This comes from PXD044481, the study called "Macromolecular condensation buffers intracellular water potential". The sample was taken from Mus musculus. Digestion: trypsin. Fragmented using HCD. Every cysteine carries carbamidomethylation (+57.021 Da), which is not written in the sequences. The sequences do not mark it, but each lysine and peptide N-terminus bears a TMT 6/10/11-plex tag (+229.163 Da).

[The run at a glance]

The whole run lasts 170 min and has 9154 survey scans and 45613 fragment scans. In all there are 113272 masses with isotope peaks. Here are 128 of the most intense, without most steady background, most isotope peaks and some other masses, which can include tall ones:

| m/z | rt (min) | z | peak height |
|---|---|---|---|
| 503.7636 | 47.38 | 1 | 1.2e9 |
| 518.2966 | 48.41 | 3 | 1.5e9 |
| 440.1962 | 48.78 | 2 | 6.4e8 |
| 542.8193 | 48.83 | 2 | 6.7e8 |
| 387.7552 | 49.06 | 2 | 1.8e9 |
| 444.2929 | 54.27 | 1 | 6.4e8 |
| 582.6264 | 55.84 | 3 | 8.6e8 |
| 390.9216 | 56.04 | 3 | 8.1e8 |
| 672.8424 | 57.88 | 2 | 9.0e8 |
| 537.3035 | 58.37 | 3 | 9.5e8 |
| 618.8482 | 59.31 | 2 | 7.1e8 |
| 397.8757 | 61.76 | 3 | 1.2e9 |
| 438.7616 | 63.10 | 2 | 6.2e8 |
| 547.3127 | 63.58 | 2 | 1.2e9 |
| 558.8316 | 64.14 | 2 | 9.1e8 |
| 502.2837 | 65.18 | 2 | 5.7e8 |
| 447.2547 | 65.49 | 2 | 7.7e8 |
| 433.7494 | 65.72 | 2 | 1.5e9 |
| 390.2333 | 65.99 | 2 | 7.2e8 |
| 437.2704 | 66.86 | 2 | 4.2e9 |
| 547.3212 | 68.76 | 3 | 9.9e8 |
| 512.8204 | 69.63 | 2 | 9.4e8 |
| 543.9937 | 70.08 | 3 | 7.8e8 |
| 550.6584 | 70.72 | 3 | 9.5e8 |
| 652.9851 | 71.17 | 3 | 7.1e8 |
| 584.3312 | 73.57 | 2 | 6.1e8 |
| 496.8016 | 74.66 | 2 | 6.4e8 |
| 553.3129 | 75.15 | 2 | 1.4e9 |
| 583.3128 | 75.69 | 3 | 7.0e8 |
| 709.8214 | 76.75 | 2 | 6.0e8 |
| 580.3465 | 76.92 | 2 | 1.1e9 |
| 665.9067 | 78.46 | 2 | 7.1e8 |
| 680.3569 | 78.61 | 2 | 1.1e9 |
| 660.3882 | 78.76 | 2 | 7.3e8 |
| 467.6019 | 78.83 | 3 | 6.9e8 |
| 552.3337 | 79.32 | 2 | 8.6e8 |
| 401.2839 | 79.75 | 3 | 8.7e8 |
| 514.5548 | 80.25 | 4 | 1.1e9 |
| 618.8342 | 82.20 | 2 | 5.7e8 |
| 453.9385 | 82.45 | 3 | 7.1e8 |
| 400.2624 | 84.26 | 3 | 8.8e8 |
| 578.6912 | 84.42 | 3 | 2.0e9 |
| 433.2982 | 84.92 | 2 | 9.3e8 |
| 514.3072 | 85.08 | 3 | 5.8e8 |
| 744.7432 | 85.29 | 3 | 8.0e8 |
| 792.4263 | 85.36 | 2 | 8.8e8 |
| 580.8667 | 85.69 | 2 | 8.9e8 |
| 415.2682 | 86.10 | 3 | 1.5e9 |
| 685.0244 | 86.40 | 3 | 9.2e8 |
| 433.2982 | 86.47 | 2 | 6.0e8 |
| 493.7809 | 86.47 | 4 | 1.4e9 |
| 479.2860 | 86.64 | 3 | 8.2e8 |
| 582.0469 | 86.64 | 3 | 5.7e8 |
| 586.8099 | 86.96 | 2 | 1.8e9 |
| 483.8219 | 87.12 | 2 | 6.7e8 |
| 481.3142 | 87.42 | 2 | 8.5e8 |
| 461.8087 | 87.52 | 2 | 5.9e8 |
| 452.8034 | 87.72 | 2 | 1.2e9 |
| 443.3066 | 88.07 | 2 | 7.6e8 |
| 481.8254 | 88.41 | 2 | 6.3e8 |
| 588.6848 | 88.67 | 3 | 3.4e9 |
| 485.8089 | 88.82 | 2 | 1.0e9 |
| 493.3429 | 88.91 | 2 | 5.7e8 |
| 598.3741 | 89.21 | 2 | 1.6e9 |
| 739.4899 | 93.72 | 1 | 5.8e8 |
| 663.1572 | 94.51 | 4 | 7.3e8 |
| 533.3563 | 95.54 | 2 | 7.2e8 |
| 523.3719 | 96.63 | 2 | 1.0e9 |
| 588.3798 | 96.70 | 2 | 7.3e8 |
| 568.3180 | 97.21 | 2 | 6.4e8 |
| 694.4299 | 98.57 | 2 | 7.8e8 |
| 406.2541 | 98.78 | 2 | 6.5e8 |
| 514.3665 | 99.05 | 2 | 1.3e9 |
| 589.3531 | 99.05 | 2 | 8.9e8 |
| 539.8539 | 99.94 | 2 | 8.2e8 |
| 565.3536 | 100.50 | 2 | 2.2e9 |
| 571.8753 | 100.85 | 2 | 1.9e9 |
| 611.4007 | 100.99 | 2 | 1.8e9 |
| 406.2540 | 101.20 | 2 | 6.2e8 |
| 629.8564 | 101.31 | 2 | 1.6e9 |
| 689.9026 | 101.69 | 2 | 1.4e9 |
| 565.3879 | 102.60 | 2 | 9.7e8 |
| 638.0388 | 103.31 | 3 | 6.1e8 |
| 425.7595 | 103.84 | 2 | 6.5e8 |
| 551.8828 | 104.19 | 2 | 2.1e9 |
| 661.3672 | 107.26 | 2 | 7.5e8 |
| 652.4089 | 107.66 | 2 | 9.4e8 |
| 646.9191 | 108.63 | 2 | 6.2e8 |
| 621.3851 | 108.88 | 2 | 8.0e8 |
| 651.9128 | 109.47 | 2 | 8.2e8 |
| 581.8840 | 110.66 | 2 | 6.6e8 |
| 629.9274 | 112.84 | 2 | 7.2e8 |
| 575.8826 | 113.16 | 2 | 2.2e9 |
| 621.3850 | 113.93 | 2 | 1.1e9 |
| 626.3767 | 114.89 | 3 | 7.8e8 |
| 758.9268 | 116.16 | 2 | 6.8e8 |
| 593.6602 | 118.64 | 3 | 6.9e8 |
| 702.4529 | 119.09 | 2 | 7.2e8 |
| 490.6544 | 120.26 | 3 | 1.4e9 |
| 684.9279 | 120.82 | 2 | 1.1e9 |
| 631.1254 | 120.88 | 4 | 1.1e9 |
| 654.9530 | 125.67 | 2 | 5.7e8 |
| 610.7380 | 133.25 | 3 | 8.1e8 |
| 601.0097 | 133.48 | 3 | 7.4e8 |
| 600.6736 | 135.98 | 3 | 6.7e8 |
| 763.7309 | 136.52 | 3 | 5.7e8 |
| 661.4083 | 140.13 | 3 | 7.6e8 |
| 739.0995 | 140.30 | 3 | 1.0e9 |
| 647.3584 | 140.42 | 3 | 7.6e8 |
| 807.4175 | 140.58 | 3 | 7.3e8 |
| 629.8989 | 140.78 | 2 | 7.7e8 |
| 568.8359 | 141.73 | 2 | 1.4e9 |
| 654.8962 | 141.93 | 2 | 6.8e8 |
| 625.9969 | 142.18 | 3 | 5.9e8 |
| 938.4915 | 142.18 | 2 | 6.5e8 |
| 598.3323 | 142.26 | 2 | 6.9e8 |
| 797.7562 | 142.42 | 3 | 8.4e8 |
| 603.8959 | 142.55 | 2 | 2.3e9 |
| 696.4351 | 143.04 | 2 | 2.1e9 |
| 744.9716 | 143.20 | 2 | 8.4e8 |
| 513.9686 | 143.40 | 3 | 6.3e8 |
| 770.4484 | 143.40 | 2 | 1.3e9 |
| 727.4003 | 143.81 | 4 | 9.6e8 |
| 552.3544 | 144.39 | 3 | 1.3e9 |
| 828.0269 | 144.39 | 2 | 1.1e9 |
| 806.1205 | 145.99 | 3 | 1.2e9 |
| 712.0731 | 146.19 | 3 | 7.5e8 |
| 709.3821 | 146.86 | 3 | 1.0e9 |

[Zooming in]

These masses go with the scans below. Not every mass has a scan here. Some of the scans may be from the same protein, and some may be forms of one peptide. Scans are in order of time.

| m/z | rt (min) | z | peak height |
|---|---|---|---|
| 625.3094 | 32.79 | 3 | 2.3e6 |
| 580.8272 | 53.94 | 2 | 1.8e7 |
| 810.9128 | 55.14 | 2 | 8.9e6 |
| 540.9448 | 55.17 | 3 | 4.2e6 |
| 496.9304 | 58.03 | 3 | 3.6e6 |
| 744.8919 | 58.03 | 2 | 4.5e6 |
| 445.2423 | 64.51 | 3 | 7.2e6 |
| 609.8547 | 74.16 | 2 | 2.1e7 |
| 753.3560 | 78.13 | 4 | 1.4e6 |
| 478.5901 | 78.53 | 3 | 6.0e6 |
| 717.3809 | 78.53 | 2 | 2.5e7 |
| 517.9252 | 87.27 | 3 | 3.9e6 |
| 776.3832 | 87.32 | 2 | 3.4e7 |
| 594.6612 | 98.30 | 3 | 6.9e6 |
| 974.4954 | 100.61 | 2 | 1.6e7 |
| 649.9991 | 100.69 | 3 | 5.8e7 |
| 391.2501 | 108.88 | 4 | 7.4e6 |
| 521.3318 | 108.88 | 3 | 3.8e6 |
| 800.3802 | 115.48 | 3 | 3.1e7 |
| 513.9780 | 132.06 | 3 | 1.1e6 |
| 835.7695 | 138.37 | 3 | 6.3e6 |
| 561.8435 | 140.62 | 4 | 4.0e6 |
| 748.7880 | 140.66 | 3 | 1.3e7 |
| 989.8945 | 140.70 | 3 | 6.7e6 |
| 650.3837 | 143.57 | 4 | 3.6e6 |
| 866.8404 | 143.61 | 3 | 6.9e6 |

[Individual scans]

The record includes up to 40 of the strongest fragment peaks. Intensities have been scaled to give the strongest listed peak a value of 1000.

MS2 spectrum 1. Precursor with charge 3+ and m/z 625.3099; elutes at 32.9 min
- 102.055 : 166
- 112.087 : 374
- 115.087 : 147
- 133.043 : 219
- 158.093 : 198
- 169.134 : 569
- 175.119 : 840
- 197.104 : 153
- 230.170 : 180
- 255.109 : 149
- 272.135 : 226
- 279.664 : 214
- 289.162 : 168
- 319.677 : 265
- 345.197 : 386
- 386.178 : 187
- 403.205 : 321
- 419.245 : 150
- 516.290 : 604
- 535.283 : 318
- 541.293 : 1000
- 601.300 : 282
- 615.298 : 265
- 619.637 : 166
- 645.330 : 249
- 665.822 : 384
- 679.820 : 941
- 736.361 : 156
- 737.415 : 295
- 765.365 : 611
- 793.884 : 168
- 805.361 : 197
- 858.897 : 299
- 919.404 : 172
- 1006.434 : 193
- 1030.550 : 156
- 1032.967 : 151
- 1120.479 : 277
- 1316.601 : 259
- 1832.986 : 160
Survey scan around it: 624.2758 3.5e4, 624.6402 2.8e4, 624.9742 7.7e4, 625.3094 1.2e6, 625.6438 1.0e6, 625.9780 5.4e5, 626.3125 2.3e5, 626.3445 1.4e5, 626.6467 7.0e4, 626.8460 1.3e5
Fragment matches: 175.119 (y1); 289.162 (y2); 403.205 (y3); 516.290 (y4); 645.330 (y5); 805.361 (y6); 919.404 (y7); 1006.434 (y8); 1120.479 (y9); 1316.601 (y11); 765.365 (y13++); 345.197 (b1); 279.664 (b3++); 535.283 (b8++); 615.298 (b9++); 679.820 (b10++); 736.361 (b11++); 158.093 (y1-NH3); 272.135 (y2-NH3); 386.178 (y3-NH3); 541.293 (b3-NH3); 319.677 (b4-NH3++); 737.415 (b5-NH3); 619.637 (parent-NH3+++); 102.055 (immonium E); 112.087 (immonium R-NH3); 133.043 (immonium C(cam)); 230.170 (whole tag)
Peptide matches:
1. DGRPVNSNCEINNR (99%)

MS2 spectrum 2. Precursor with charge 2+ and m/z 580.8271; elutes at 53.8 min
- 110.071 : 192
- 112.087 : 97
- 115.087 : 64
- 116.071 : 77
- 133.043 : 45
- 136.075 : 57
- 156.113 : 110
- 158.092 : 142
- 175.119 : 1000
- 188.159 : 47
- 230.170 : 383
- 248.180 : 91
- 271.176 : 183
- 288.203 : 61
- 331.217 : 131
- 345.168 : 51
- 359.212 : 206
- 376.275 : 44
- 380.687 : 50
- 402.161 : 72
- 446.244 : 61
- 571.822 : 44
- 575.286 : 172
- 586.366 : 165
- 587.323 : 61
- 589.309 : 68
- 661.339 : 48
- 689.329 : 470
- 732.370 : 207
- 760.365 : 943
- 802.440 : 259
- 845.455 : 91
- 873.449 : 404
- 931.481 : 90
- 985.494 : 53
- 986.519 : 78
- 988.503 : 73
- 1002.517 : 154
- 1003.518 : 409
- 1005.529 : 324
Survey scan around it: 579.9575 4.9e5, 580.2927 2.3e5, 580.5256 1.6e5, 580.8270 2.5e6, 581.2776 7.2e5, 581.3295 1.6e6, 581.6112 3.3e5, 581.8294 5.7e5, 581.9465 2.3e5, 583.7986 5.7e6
Fragment matches: 175.119 (y1); 288.203 (y2); 586.366 (y5); 802.440 (y7); 359.212 (b1); 446.244 (b2); 575.286 (b3); 689.329 (b4); 760.365 (b5); 873.449 (b6); 158.092 (y1-NH3); 271.176 (y2-NH3); 331.217 (a1); 661.339 (a4); 732.370 (a5); 845.455 (a6); 571.822 (parent-H2O++); 402.161 (SENA internal); 112.087 (immonium R-NH3); 230.170 (whole tag)
Peptide matches:
1. ESENAIIR (99%)

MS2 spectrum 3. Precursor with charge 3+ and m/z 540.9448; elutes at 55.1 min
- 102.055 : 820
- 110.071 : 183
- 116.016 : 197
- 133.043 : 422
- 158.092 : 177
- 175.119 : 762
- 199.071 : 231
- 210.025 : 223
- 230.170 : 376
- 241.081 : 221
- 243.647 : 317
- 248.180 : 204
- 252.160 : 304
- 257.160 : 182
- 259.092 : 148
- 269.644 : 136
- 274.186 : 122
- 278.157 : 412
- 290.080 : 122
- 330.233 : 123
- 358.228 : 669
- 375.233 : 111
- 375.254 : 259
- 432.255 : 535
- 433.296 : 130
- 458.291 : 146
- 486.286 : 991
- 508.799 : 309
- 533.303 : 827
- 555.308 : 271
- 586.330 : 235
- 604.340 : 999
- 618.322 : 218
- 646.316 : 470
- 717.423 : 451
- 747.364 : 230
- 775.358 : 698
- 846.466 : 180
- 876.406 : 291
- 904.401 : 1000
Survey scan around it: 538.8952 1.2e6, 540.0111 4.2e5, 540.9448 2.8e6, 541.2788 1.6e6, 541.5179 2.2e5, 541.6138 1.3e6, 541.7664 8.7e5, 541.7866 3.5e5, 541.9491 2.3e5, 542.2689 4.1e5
Fragment matches: 175.119 (y1); 274.186 (y2); 375.233 (y3); 432.255 (y4); 533.303 (y5); 604.340 (y6); 717.423 (y7); 846.466 (y8); 358.228 (b1); 486.286 (b2); 646.316 (b3); 775.358 (b4); 904.401 (b5); 158.092 (y1-NH3); 257.160 (y2-NH3); 586.330 (y6-H2O); 330.233 (a1); 458.291 (a2); 618.322 (a3); 747.364 (a4); 876.406 (a5); 241.081 (EE-H2O internal); 259.092 (EE internal); 290.080 (CE internal); 102.055 (immonium E); 133.043 (immonium C(cam)); 230.170 (whole tag)
Peptide matches:
1. QQCEELATGTVR (99%)

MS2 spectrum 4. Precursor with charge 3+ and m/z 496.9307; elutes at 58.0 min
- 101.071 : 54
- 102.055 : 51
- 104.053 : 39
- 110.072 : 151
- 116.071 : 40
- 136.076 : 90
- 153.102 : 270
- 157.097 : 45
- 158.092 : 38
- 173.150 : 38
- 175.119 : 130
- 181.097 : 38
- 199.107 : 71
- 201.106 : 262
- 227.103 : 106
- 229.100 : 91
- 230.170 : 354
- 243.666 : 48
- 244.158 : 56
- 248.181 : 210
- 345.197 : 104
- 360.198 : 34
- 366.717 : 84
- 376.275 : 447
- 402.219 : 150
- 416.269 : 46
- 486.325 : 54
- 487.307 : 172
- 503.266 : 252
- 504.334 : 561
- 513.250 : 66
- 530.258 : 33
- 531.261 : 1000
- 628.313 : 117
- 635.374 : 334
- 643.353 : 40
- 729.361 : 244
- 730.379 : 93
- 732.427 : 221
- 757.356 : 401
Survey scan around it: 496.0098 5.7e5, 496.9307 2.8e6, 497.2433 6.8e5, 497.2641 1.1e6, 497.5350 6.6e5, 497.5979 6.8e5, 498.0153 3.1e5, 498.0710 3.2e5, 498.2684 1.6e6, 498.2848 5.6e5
Fragment matches: 376.275 (y1); 504.334 (y2); 635.374 (y3); 732.427 (y4); 366.717 (y4++); 345.197 (b1); 402.219 (b2); 531.261 (b3); 628.313 (b4); 757.356 (b5); 486.325 (y2-H2O); 487.307 (y2-NH3); 244.158 (y2-NH3++); 513.250 (b3-H2O); 503.266 (a3); 729.361 (a5); 199.107 (EP-CO internal); 201.106 (PM-CO internal); 227.103 (EP internal); 229.100 (PM internal); 101.071 (immonium Q); 102.055 (immonium E); 104.053 (immonium M); 230.170 (whole tag)
Peptide matches:
1. DGEPEPMQK (99%)

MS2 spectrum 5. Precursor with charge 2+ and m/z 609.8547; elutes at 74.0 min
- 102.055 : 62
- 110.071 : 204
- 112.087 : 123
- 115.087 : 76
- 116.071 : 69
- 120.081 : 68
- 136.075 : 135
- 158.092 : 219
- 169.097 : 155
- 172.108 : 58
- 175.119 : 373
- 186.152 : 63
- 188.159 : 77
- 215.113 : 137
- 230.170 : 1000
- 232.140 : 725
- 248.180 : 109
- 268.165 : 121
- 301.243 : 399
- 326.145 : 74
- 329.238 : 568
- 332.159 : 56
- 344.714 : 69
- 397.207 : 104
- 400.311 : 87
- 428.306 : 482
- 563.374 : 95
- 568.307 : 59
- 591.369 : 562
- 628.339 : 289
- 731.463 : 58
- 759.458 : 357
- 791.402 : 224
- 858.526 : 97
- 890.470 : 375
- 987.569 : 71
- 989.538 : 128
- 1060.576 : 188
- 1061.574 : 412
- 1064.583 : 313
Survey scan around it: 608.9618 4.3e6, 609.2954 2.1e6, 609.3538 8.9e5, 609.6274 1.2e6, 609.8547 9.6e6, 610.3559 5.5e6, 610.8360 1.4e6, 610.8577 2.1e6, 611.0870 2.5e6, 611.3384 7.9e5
Fragment matches: 175.119 (y1); 232.140 (y2); 628.339 (y6); 791.402 (y7); 890.470 (y8); 329.238 (b1); 428.306 (b2); 591.369 (b3); 759.458 (b5); 858.526 (b6); 987.569 (b7); 158.092 (y1-NH3); 215.113 (y2-NH3); 301.243 (a1); 400.311 (a2); 563.374 (a3); 731.463 (a5); 169.097 (PA internal); 268.165 (PAV internal); 332.159 (YPA internal); 397.207 (PAVE internal); 102.055 (immonium E); 112.087 (immonium R-NH3); 136.075 (immonium Y); 230.170 (whole tag)
Peptide matches:
1. VVYPAVEGR (99%)

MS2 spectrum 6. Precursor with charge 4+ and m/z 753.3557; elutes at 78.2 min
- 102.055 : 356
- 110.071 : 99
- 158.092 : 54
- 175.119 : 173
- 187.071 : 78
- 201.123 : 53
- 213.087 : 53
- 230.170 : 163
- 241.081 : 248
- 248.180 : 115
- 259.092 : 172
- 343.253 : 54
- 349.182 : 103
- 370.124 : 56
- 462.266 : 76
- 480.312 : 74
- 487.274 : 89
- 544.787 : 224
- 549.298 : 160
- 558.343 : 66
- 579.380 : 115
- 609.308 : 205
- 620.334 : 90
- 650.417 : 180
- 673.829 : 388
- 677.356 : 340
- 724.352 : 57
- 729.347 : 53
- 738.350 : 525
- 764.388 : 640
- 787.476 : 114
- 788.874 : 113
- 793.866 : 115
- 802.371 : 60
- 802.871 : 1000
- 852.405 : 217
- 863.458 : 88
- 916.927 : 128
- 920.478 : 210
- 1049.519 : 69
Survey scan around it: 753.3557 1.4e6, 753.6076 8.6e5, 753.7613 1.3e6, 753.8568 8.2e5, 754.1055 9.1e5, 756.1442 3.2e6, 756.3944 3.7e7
Fragment matches: 175.119 (y1); 349.182 (y3); 462.266 (y4); 549.298 (y5); 620.334 (y6); 677.356 (y7); 764.388 (y8); 863.458 (y9); 920.478 (y10); 1049.519 (y11); 343.253 (b1); 480.312 (b2); 579.380 (b3); 650.417 (b4); 787.476 (b5); 487.274 (b7++); 544.787 (b8++); 609.308 (b9++); 673.829 (b10++); 738.350 (b11++); 802.871 (b12++); 852.405 (b13++); 916.927 (b14++); 158.092 (y1-NH3); 729.347 (b11-H2O++); 793.866 (b12-H2O++); 187.071 (GE internal); 201.123 (SL internal); 241.081 (EE-H2O internal); 259.092 (EE internal); 102.055 (immonium E); 110.071 (immonium H); 230.170 (whole tag)
Peptide matches:
1. LHVAHGEDEEEEVEEEGVSGASLSSR (99%)

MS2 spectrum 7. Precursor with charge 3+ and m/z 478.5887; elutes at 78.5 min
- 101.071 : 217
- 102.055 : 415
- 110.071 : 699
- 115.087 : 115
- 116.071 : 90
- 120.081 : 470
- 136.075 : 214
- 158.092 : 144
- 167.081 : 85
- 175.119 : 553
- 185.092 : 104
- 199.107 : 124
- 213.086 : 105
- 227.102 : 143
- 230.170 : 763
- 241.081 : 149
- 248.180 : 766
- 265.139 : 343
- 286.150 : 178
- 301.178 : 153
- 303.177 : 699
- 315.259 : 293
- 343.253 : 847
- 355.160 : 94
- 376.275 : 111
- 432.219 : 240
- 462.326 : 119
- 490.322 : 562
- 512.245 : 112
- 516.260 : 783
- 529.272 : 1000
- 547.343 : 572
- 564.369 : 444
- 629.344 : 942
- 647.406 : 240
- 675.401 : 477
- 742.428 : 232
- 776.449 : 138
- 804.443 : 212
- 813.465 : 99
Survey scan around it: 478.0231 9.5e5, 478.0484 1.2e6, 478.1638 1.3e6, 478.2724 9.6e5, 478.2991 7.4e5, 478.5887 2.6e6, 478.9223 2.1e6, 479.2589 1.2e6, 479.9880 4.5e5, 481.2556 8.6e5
Fragment matches: 175.119 (y1); 303.177 (y2); 432.219 (y3); 529.272 (y4); 265.139 (y4++); 343.253 (b1); 490.322 (b2); 547.343 (b3); 675.401 (b4); 804.443 (b5); 158.092 (y1-NH3); 286.150 (y2-NH3); 512.245 (y4-NH3); 315.259 (a1); 462.326 (a2); 647.406 (a4); 776.449 (a5); 199.107 (TP internal); 227.102 (PE internal); 355.160 (PEQ internal); 101.071 (immonium Q); 102.055 (immonium E); 120.081 (immonium F); 230.170 (whole tag)
Peptide matches:
1. LFGQETPEQR (99%)

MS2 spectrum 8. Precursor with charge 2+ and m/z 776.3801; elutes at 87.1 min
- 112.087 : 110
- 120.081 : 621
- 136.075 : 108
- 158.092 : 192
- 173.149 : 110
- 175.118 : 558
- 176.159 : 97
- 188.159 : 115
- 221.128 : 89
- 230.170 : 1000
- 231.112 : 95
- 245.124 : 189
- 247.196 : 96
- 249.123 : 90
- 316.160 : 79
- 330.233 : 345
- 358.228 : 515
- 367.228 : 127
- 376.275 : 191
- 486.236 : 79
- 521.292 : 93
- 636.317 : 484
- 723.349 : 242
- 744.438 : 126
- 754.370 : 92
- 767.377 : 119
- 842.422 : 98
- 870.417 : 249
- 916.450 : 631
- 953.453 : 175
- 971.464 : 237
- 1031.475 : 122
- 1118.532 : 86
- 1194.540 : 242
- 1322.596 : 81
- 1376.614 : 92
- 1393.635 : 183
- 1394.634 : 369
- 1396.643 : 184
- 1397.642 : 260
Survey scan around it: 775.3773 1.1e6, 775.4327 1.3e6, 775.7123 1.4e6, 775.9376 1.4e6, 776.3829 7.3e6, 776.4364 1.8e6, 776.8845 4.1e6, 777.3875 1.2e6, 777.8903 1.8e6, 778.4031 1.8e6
Fragment matches: 175.118 (y1); 916.450 (y8); 1031.475 (y9); 1194.540 (y10); 358.228 (b1); 521.292 (b2); 636.317 (b3); 723.349 (b4); 870.417 (b5); 971.464 (b6); 1118.532 (b7); 158.092 (y1-NH3); 245.124 (y2-NH3); 316.160 (y3-NH3); 953.453 (b6-H2O); 330.233 (a1); 842.422 (a5); 767.377 (parent-H2O++); 221.128 (FT-CO internal); 231.112 (FT-H2O internal); 249.123 (FT internal); 112.087 (immonium R-NH3); 120.081 (immonium F); 136.075 (immonium Y); 230.170 (whole tag)
Peptide matches:
1. QYDSFTFTASR (90%)

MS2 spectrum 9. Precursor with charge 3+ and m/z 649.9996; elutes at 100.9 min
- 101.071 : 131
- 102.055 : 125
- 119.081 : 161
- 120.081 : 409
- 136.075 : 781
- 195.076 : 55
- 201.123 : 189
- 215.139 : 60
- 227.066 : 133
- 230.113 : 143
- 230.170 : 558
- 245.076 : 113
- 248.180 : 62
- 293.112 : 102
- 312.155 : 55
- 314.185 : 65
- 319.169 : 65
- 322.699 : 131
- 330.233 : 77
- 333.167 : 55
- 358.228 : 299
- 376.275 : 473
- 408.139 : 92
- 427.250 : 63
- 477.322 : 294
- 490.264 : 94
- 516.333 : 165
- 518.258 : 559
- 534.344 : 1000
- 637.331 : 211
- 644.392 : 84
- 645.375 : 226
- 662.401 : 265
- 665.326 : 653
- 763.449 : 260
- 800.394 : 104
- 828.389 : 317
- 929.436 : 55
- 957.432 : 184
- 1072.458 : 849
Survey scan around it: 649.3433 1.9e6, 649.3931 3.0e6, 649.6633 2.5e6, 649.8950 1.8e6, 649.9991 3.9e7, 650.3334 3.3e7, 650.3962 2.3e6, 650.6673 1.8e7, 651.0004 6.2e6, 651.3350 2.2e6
Fragment matches: 376.275 (y1); 477.322 (y2); 534.344 (y3); 662.401 (y4); 763.449 (y5); 358.228 (b1); 518.258 (b2); 665.326 (b3); 828.389 (b4); 957.432 (b5); 1072.458 (b6); 516.333 (y3-H2O); 644.392 (y4-H2O); 645.375 (y4-NH3); 322.699 (y4-H2O++); 330.233 (a1); 490.264 (a2); 637.331 (a3); 800.394 (a4); 929.436 (a5); 215.139 (IT internal); 227.066 (ED-H2O internal); 230.113 (TQ internal); 245.076 (ED internal); 293.112 (YE internal); 408.139 (YED internal); 101.071 (immonium Q); 102.055 (immonium E); 120.081 (immonium F); 136.075 (immonium Y); 230.170 (whole tag)
Peptide matches:
1. QCFYEDITQGTK (99%)

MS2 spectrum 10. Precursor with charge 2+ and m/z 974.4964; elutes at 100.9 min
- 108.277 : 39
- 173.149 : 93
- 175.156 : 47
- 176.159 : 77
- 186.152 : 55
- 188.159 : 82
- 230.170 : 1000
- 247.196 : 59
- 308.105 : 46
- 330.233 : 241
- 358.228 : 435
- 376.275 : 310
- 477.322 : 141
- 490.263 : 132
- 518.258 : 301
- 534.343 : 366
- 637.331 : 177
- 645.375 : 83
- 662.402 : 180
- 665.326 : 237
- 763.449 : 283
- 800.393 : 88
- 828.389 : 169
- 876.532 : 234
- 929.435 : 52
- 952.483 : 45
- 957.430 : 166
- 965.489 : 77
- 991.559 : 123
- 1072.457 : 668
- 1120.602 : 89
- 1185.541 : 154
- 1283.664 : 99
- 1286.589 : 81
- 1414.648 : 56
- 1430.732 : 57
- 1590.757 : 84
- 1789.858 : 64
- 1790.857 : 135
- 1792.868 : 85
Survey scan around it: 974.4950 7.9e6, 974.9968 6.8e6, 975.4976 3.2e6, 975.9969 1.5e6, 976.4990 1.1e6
The same neutral mass as scan 9, at another charge and at about the same time. Recurring here: that scan's b4, b5, b6, y1, y2, y3, y4 and y5.
Fragment matches: 376.275 (y1); 477.322 (y2); 534.343 (y3); 662.402 (y4); 763.449 (y5); 876.532 (y6); 991.559 (y7); 1120.602 (y8); 1283.664 (y9); 1430.732 (y10); 1590.757 (y11); 358.228 (b1); 518.258 (b2); 665.326 (b3); 828.389 (b4); 957.430 (b5); 1072.457 (b6); 1185.541 (b7); 1286.589 (b8); 1414.648 (b9); 645.375 (y4-NH3); 330.233 (a1); 490.263 (a2); 637.331 (a3); 800.393 (a4); 929.435 (a5); 965.489 (parent-H2O++); 308.105 (CF internal); 230.170 (whole tag)
Peptide matches:
1. QCFYEDITQGTK (99%)

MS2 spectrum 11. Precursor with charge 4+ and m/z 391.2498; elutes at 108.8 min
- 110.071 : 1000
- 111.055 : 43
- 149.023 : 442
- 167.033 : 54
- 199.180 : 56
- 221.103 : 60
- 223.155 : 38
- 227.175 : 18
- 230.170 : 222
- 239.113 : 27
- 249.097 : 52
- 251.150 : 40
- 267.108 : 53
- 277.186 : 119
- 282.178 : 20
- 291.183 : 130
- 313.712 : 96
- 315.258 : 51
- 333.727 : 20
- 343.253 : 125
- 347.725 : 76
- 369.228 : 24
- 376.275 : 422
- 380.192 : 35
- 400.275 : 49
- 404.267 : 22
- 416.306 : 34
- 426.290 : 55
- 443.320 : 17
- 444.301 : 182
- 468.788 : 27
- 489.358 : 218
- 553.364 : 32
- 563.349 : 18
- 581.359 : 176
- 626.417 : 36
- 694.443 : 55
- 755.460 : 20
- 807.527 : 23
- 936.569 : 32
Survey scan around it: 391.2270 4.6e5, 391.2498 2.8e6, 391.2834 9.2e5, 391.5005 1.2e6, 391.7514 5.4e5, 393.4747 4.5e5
Fragment matches: 376.275 (y1); 489.358 (y2); 626.417 (y3); 313.712 (y3++); 755.460 (y4); 343.253 (b1); 444.301 (b2); 581.359 (b3); 291.183 (b3++); 694.443 (b4); 347.725 (b4++); 807.527 (b5); 404.267 (b5++); 936.569 (b6); 468.788 (b6++); 369.228 (y4-H2O++); 426.290 (b2-H2O); 563.349 (b3-H2O); 282.178 (b3-H2O++); 315.258 (a1); 416.306 (a2); 553.364 (a3); 199.180 (LI-CO internal); 221.103 (TH-H2O internal); 223.155 (HL-CO internal); 227.175 (LI internal); 239.113 (TH internal); 249.097 (EH-H2O internal); 251.150 (HL internal); 267.108 (EH internal); 380.192 (IEH internal); 110.071 (immonium H); 230.170 (whole tag)
Peptide matches:
1. LTHLIEHLK (99%)

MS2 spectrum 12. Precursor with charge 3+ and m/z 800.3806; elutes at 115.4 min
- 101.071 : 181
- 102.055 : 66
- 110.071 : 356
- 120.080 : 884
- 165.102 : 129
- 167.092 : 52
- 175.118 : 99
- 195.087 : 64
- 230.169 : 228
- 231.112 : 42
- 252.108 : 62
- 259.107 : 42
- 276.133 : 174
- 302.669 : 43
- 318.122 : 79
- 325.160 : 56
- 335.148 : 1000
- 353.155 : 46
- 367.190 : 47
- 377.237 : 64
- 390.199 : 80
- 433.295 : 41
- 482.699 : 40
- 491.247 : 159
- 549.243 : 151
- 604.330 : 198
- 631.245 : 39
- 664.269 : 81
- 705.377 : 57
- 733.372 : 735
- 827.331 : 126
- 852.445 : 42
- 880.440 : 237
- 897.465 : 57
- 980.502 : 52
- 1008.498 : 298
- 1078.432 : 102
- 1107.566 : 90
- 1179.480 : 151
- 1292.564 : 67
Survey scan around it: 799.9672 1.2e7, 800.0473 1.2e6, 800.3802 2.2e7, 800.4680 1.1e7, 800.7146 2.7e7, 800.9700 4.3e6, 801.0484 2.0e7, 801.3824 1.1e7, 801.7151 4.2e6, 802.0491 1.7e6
Fragment matches: 175.118 (y1); 335.148 (y2); 549.243 (y4); 664.269 (y5); 827.331 (y6); 482.699 (y7++); 1078.432 (y9); 1179.480 (y10); 1292.564 (y11); 390.199 (b1); 491.247 (b2); 604.330 (b3); 733.372 (b4); 880.440 (b5); 1008.498 (b6); 1107.566 (b7); 318.122 (y2-NH3); 705.377 (a4); 852.445 (a5); 980.502 (a6); 167.092 (GH-CO internal); 195.087 (GH internal); 252.108 (GGH internal); 276.133 (FQ internal); 353.155 (TGGH internal); 101.071 (immonium Q); 102.055 (immonium E); 110.071 (immonium H); 120.080 (immonium F); 230.169 (whole tag)
Peptide matches:
1. CTLEFQVITGGHYDVDCR (99%)

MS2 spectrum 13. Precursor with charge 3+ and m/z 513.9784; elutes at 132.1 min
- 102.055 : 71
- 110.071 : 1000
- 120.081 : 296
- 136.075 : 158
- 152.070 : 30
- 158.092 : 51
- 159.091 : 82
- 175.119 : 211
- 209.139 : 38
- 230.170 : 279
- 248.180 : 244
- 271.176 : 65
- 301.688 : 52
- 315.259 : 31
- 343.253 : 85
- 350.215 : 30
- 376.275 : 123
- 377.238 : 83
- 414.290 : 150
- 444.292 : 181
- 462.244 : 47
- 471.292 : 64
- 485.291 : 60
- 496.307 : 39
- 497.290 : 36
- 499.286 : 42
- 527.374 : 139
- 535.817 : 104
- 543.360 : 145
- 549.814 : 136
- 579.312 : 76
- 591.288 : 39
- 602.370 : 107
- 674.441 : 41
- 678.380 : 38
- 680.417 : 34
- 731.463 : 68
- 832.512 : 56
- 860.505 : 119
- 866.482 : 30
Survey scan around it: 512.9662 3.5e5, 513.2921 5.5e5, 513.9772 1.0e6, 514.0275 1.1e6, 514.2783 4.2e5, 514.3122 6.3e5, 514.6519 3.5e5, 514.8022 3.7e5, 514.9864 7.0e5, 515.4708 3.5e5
Fragment matches: 175.119 (y1); 444.292 (y4); 543.360 (y5); 680.417 (y6); 866.482 (y8); 343.253 (b1); 414.290 (b2); 527.374 (b3); 674.441 (b4); 731.463 (b5); 860.505 (b6); 499.286 (b7++); 158.092 (y1-NH3); 271.176 (y2-NH3); 315.259 (a1); 832.512 (a6); 102.055 (immonium E); 110.071 (immonium H); 120.081 (immonium F); 230.170 (whole tag)
Peptide matches:
1. LALFGEHVGVLR (99%)

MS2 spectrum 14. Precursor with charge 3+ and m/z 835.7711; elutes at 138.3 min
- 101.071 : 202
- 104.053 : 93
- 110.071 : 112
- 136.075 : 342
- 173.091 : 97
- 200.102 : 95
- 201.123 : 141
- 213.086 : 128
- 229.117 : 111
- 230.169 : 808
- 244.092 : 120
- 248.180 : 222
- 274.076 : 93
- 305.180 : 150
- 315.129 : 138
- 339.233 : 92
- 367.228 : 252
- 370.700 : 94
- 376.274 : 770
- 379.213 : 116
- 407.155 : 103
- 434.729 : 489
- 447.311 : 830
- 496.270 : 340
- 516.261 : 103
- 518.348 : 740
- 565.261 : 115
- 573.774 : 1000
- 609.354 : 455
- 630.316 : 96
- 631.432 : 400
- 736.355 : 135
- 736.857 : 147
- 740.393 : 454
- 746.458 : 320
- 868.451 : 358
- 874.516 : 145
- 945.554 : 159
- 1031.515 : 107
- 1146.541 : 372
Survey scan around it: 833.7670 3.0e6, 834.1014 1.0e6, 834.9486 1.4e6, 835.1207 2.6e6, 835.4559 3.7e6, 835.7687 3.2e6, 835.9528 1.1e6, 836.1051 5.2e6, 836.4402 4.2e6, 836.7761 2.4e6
Fragment matches: 376.274 (y1); 447.311 (y2); 518.348 (y3); 631.432 (y4); 746.458 (y5); 874.516 (y6); 945.554 (y7); 367.228 (b1); 496.270 (b2); 609.354 (b3); 305.180 (b3++); 740.393 (b4); 370.700 (b4++); 868.451 (b5); 434.729 (b5++); 1031.515 (b6); 516.261 (b6++); 1146.541 (b7); 573.774 (b7++); 630.316 (b8++); 565.261 (b7-NH3++); 736.355 (b10-H2O++); 339.233 (a1); 173.091 (TA internal); 200.102 (AQ internal); 201.123 (DL-CO internal); 229.117 (DL internal); 244.092 (QD internal); 315.129 (AQD internal); 407.155 (QYD internal); 101.071 (immonium Q); 104.053 (immonium M); 110.071 (immonium H); 136.075 (immonium Y); 230.169 (whole tag); 736.857 (b10-H2O++ 13C)
Peptide matches:
1. HELMQYDLETAAQDLAAK (99%)

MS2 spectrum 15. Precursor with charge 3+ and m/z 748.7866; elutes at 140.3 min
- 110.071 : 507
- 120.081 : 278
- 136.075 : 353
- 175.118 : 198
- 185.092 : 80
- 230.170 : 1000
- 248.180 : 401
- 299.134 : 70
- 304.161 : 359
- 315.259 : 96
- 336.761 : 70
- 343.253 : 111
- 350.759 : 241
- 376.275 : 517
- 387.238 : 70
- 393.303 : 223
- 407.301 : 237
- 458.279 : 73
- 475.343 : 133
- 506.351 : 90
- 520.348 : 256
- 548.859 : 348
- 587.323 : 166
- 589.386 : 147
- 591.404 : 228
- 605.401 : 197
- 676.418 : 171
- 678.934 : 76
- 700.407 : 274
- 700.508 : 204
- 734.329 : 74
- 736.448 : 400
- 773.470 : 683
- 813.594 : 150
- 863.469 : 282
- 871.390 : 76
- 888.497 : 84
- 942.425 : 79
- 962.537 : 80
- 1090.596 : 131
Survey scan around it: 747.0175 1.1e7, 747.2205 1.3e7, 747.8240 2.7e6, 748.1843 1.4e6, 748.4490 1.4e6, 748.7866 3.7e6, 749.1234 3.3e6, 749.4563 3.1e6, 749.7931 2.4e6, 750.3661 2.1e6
Fragment matches: 376.275 (y1); 475.343 (y2); 589.386 (y3); 676.418 (y4); 773.470 (y5); 387.238 (y5++); 888.497 (y6); 343.253 (b1); 700.508 (b2); 350.759 (b2++); 813.594 (b3); 407.301 (b3++); 520.348 (b5++); 548.859 (b6++); 605.401 (b7++); 678.934 (b8++); 736.448 (b9++); 315.259 (a1); 185.092 (PS internal); 299.134 (PSN internal); 120.081 (immonium F); 230.170 (whole tag)
Peptide matches:
1. LKIPEGLFDPSNVK (99%)

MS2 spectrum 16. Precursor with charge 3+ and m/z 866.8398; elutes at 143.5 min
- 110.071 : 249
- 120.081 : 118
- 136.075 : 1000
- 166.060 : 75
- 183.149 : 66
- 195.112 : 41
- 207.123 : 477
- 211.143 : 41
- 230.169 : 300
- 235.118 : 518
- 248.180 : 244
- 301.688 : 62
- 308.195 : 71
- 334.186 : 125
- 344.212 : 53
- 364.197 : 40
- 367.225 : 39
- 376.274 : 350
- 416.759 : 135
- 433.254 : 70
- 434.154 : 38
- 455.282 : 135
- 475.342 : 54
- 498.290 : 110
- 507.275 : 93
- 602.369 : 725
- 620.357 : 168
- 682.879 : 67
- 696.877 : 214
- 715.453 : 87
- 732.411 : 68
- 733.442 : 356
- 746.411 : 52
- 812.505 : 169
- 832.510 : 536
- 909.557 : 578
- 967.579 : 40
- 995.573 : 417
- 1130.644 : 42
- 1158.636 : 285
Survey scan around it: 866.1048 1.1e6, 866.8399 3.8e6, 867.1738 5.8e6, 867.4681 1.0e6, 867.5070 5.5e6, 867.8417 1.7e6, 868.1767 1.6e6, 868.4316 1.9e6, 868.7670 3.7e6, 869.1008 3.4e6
Fragment matches: 376.274 (y1); 602.369 (y3); 301.688 (y3++); 715.453 (y4); 812.505 (y5); 909.557 (y6); 455.282 (y6++); 344.212 (b1); 507.275 (b2); 620.357 (b3); 733.442 (b4); 832.510 (b5); 995.573 (b6); 1158.636 (b7); 696.877 (b9++); 746.411 (b10++); 967.579 (a6); 1130.644 (a7); 183.149 (PL-CO internal); 195.112 (PP internal); 207.123 (PH-CO internal); 211.143 (PL internal); 235.118 (PH internal); 308.195 (PPL internal); 334.186 (PHV internal); 433.254 (PHVV internal); 110.071 (immonium H); 136.075 (immonium Y); 230.169 (whole tag)
Peptide matches:
1. NYLLVYYPHVVVPPLPEK (99%)

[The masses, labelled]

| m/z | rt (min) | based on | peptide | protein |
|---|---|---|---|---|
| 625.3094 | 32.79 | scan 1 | DGRPVNSNCEINNR | Pcm1 |
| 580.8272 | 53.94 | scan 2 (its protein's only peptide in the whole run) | ESENAIIR | Sfr1 (rests on one peptide) |
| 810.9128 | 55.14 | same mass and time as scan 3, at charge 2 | QQCEELATGTVR | Snx4 |
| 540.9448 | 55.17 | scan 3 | QQCEELATGTVR | Snx4 |
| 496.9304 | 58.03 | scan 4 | DGEPEPMQK | Rbbp5 |
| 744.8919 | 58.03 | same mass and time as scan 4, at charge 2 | DGEPEPMQK | Rbbp5 |
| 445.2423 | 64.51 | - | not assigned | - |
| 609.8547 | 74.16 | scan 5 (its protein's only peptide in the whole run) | VVYPAVEGR | Nt5e (rests on one peptide) |
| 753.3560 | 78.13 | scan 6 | LHVAHGEDEEEEVEEEGVSGASLSSR | Pcm1 |
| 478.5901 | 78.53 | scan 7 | LFGQETPEQR | Snx4 |
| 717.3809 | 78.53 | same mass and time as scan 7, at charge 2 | LFGQETPEQR | Snx4 |
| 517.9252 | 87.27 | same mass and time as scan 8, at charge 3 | QYDSFTFTASR | Tmed7 |
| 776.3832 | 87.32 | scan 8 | QYDSFTFTASR | Tmed7 |
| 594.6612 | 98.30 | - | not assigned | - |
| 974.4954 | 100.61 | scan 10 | QCFYEDITQGTK | Tmed7 |
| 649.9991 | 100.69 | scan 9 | QCFYEDITQGTK | Tmed7 |
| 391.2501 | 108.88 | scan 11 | LTHLIEHLK | Pcm1 |
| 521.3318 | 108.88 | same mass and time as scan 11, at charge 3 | LTHLIEHLK | Pcm1 |
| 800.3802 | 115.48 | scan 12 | CTLEFQVITGGHYDVDCR | Tmed7 |
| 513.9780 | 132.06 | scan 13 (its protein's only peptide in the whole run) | LALFGEHVGVLR | Rpap1 (rests on one peptide) |
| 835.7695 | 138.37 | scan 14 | HELMQYDLETAAQDLAAK | Snx4 |
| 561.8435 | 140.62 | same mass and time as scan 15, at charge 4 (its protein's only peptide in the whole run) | LKIPEGLFDPSNVK | Actl6a (rests on one peptide) |
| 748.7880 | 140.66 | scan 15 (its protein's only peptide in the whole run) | LKIPEGLFDPSNVK | Actl6a (rests on one peptide) |
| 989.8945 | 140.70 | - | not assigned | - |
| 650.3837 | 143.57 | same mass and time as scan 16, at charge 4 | NYLLVYYPHVVVPPLPEK | Snx4 |
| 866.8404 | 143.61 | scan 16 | NYLLVYYPHVVVPPLPEK | Snx4 |

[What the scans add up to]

- Scans 1, 6 and 11: 3 peptides of Pericentriolar material 1 protein (Pcm1, Q9R0L6). These scans cover residues 239-247, 579-592 and 617-642 of its 2025 residues.
- Scans 3, 7, 14 and 16: 4 peptides of Sorting nexin-4 (Snx4, Q91YJ2). These scans cover residues 115-132, 321-338, 340-351 and 362-371 of its 450 residues.
- Scans 8, 9, 10 and 12: 3 peptides of Transmembrane emp24 domain-containing protein 7 (Tmed7, D3YZZ5). These scans cover residues 47-76 and 92-102 of its 224 residues.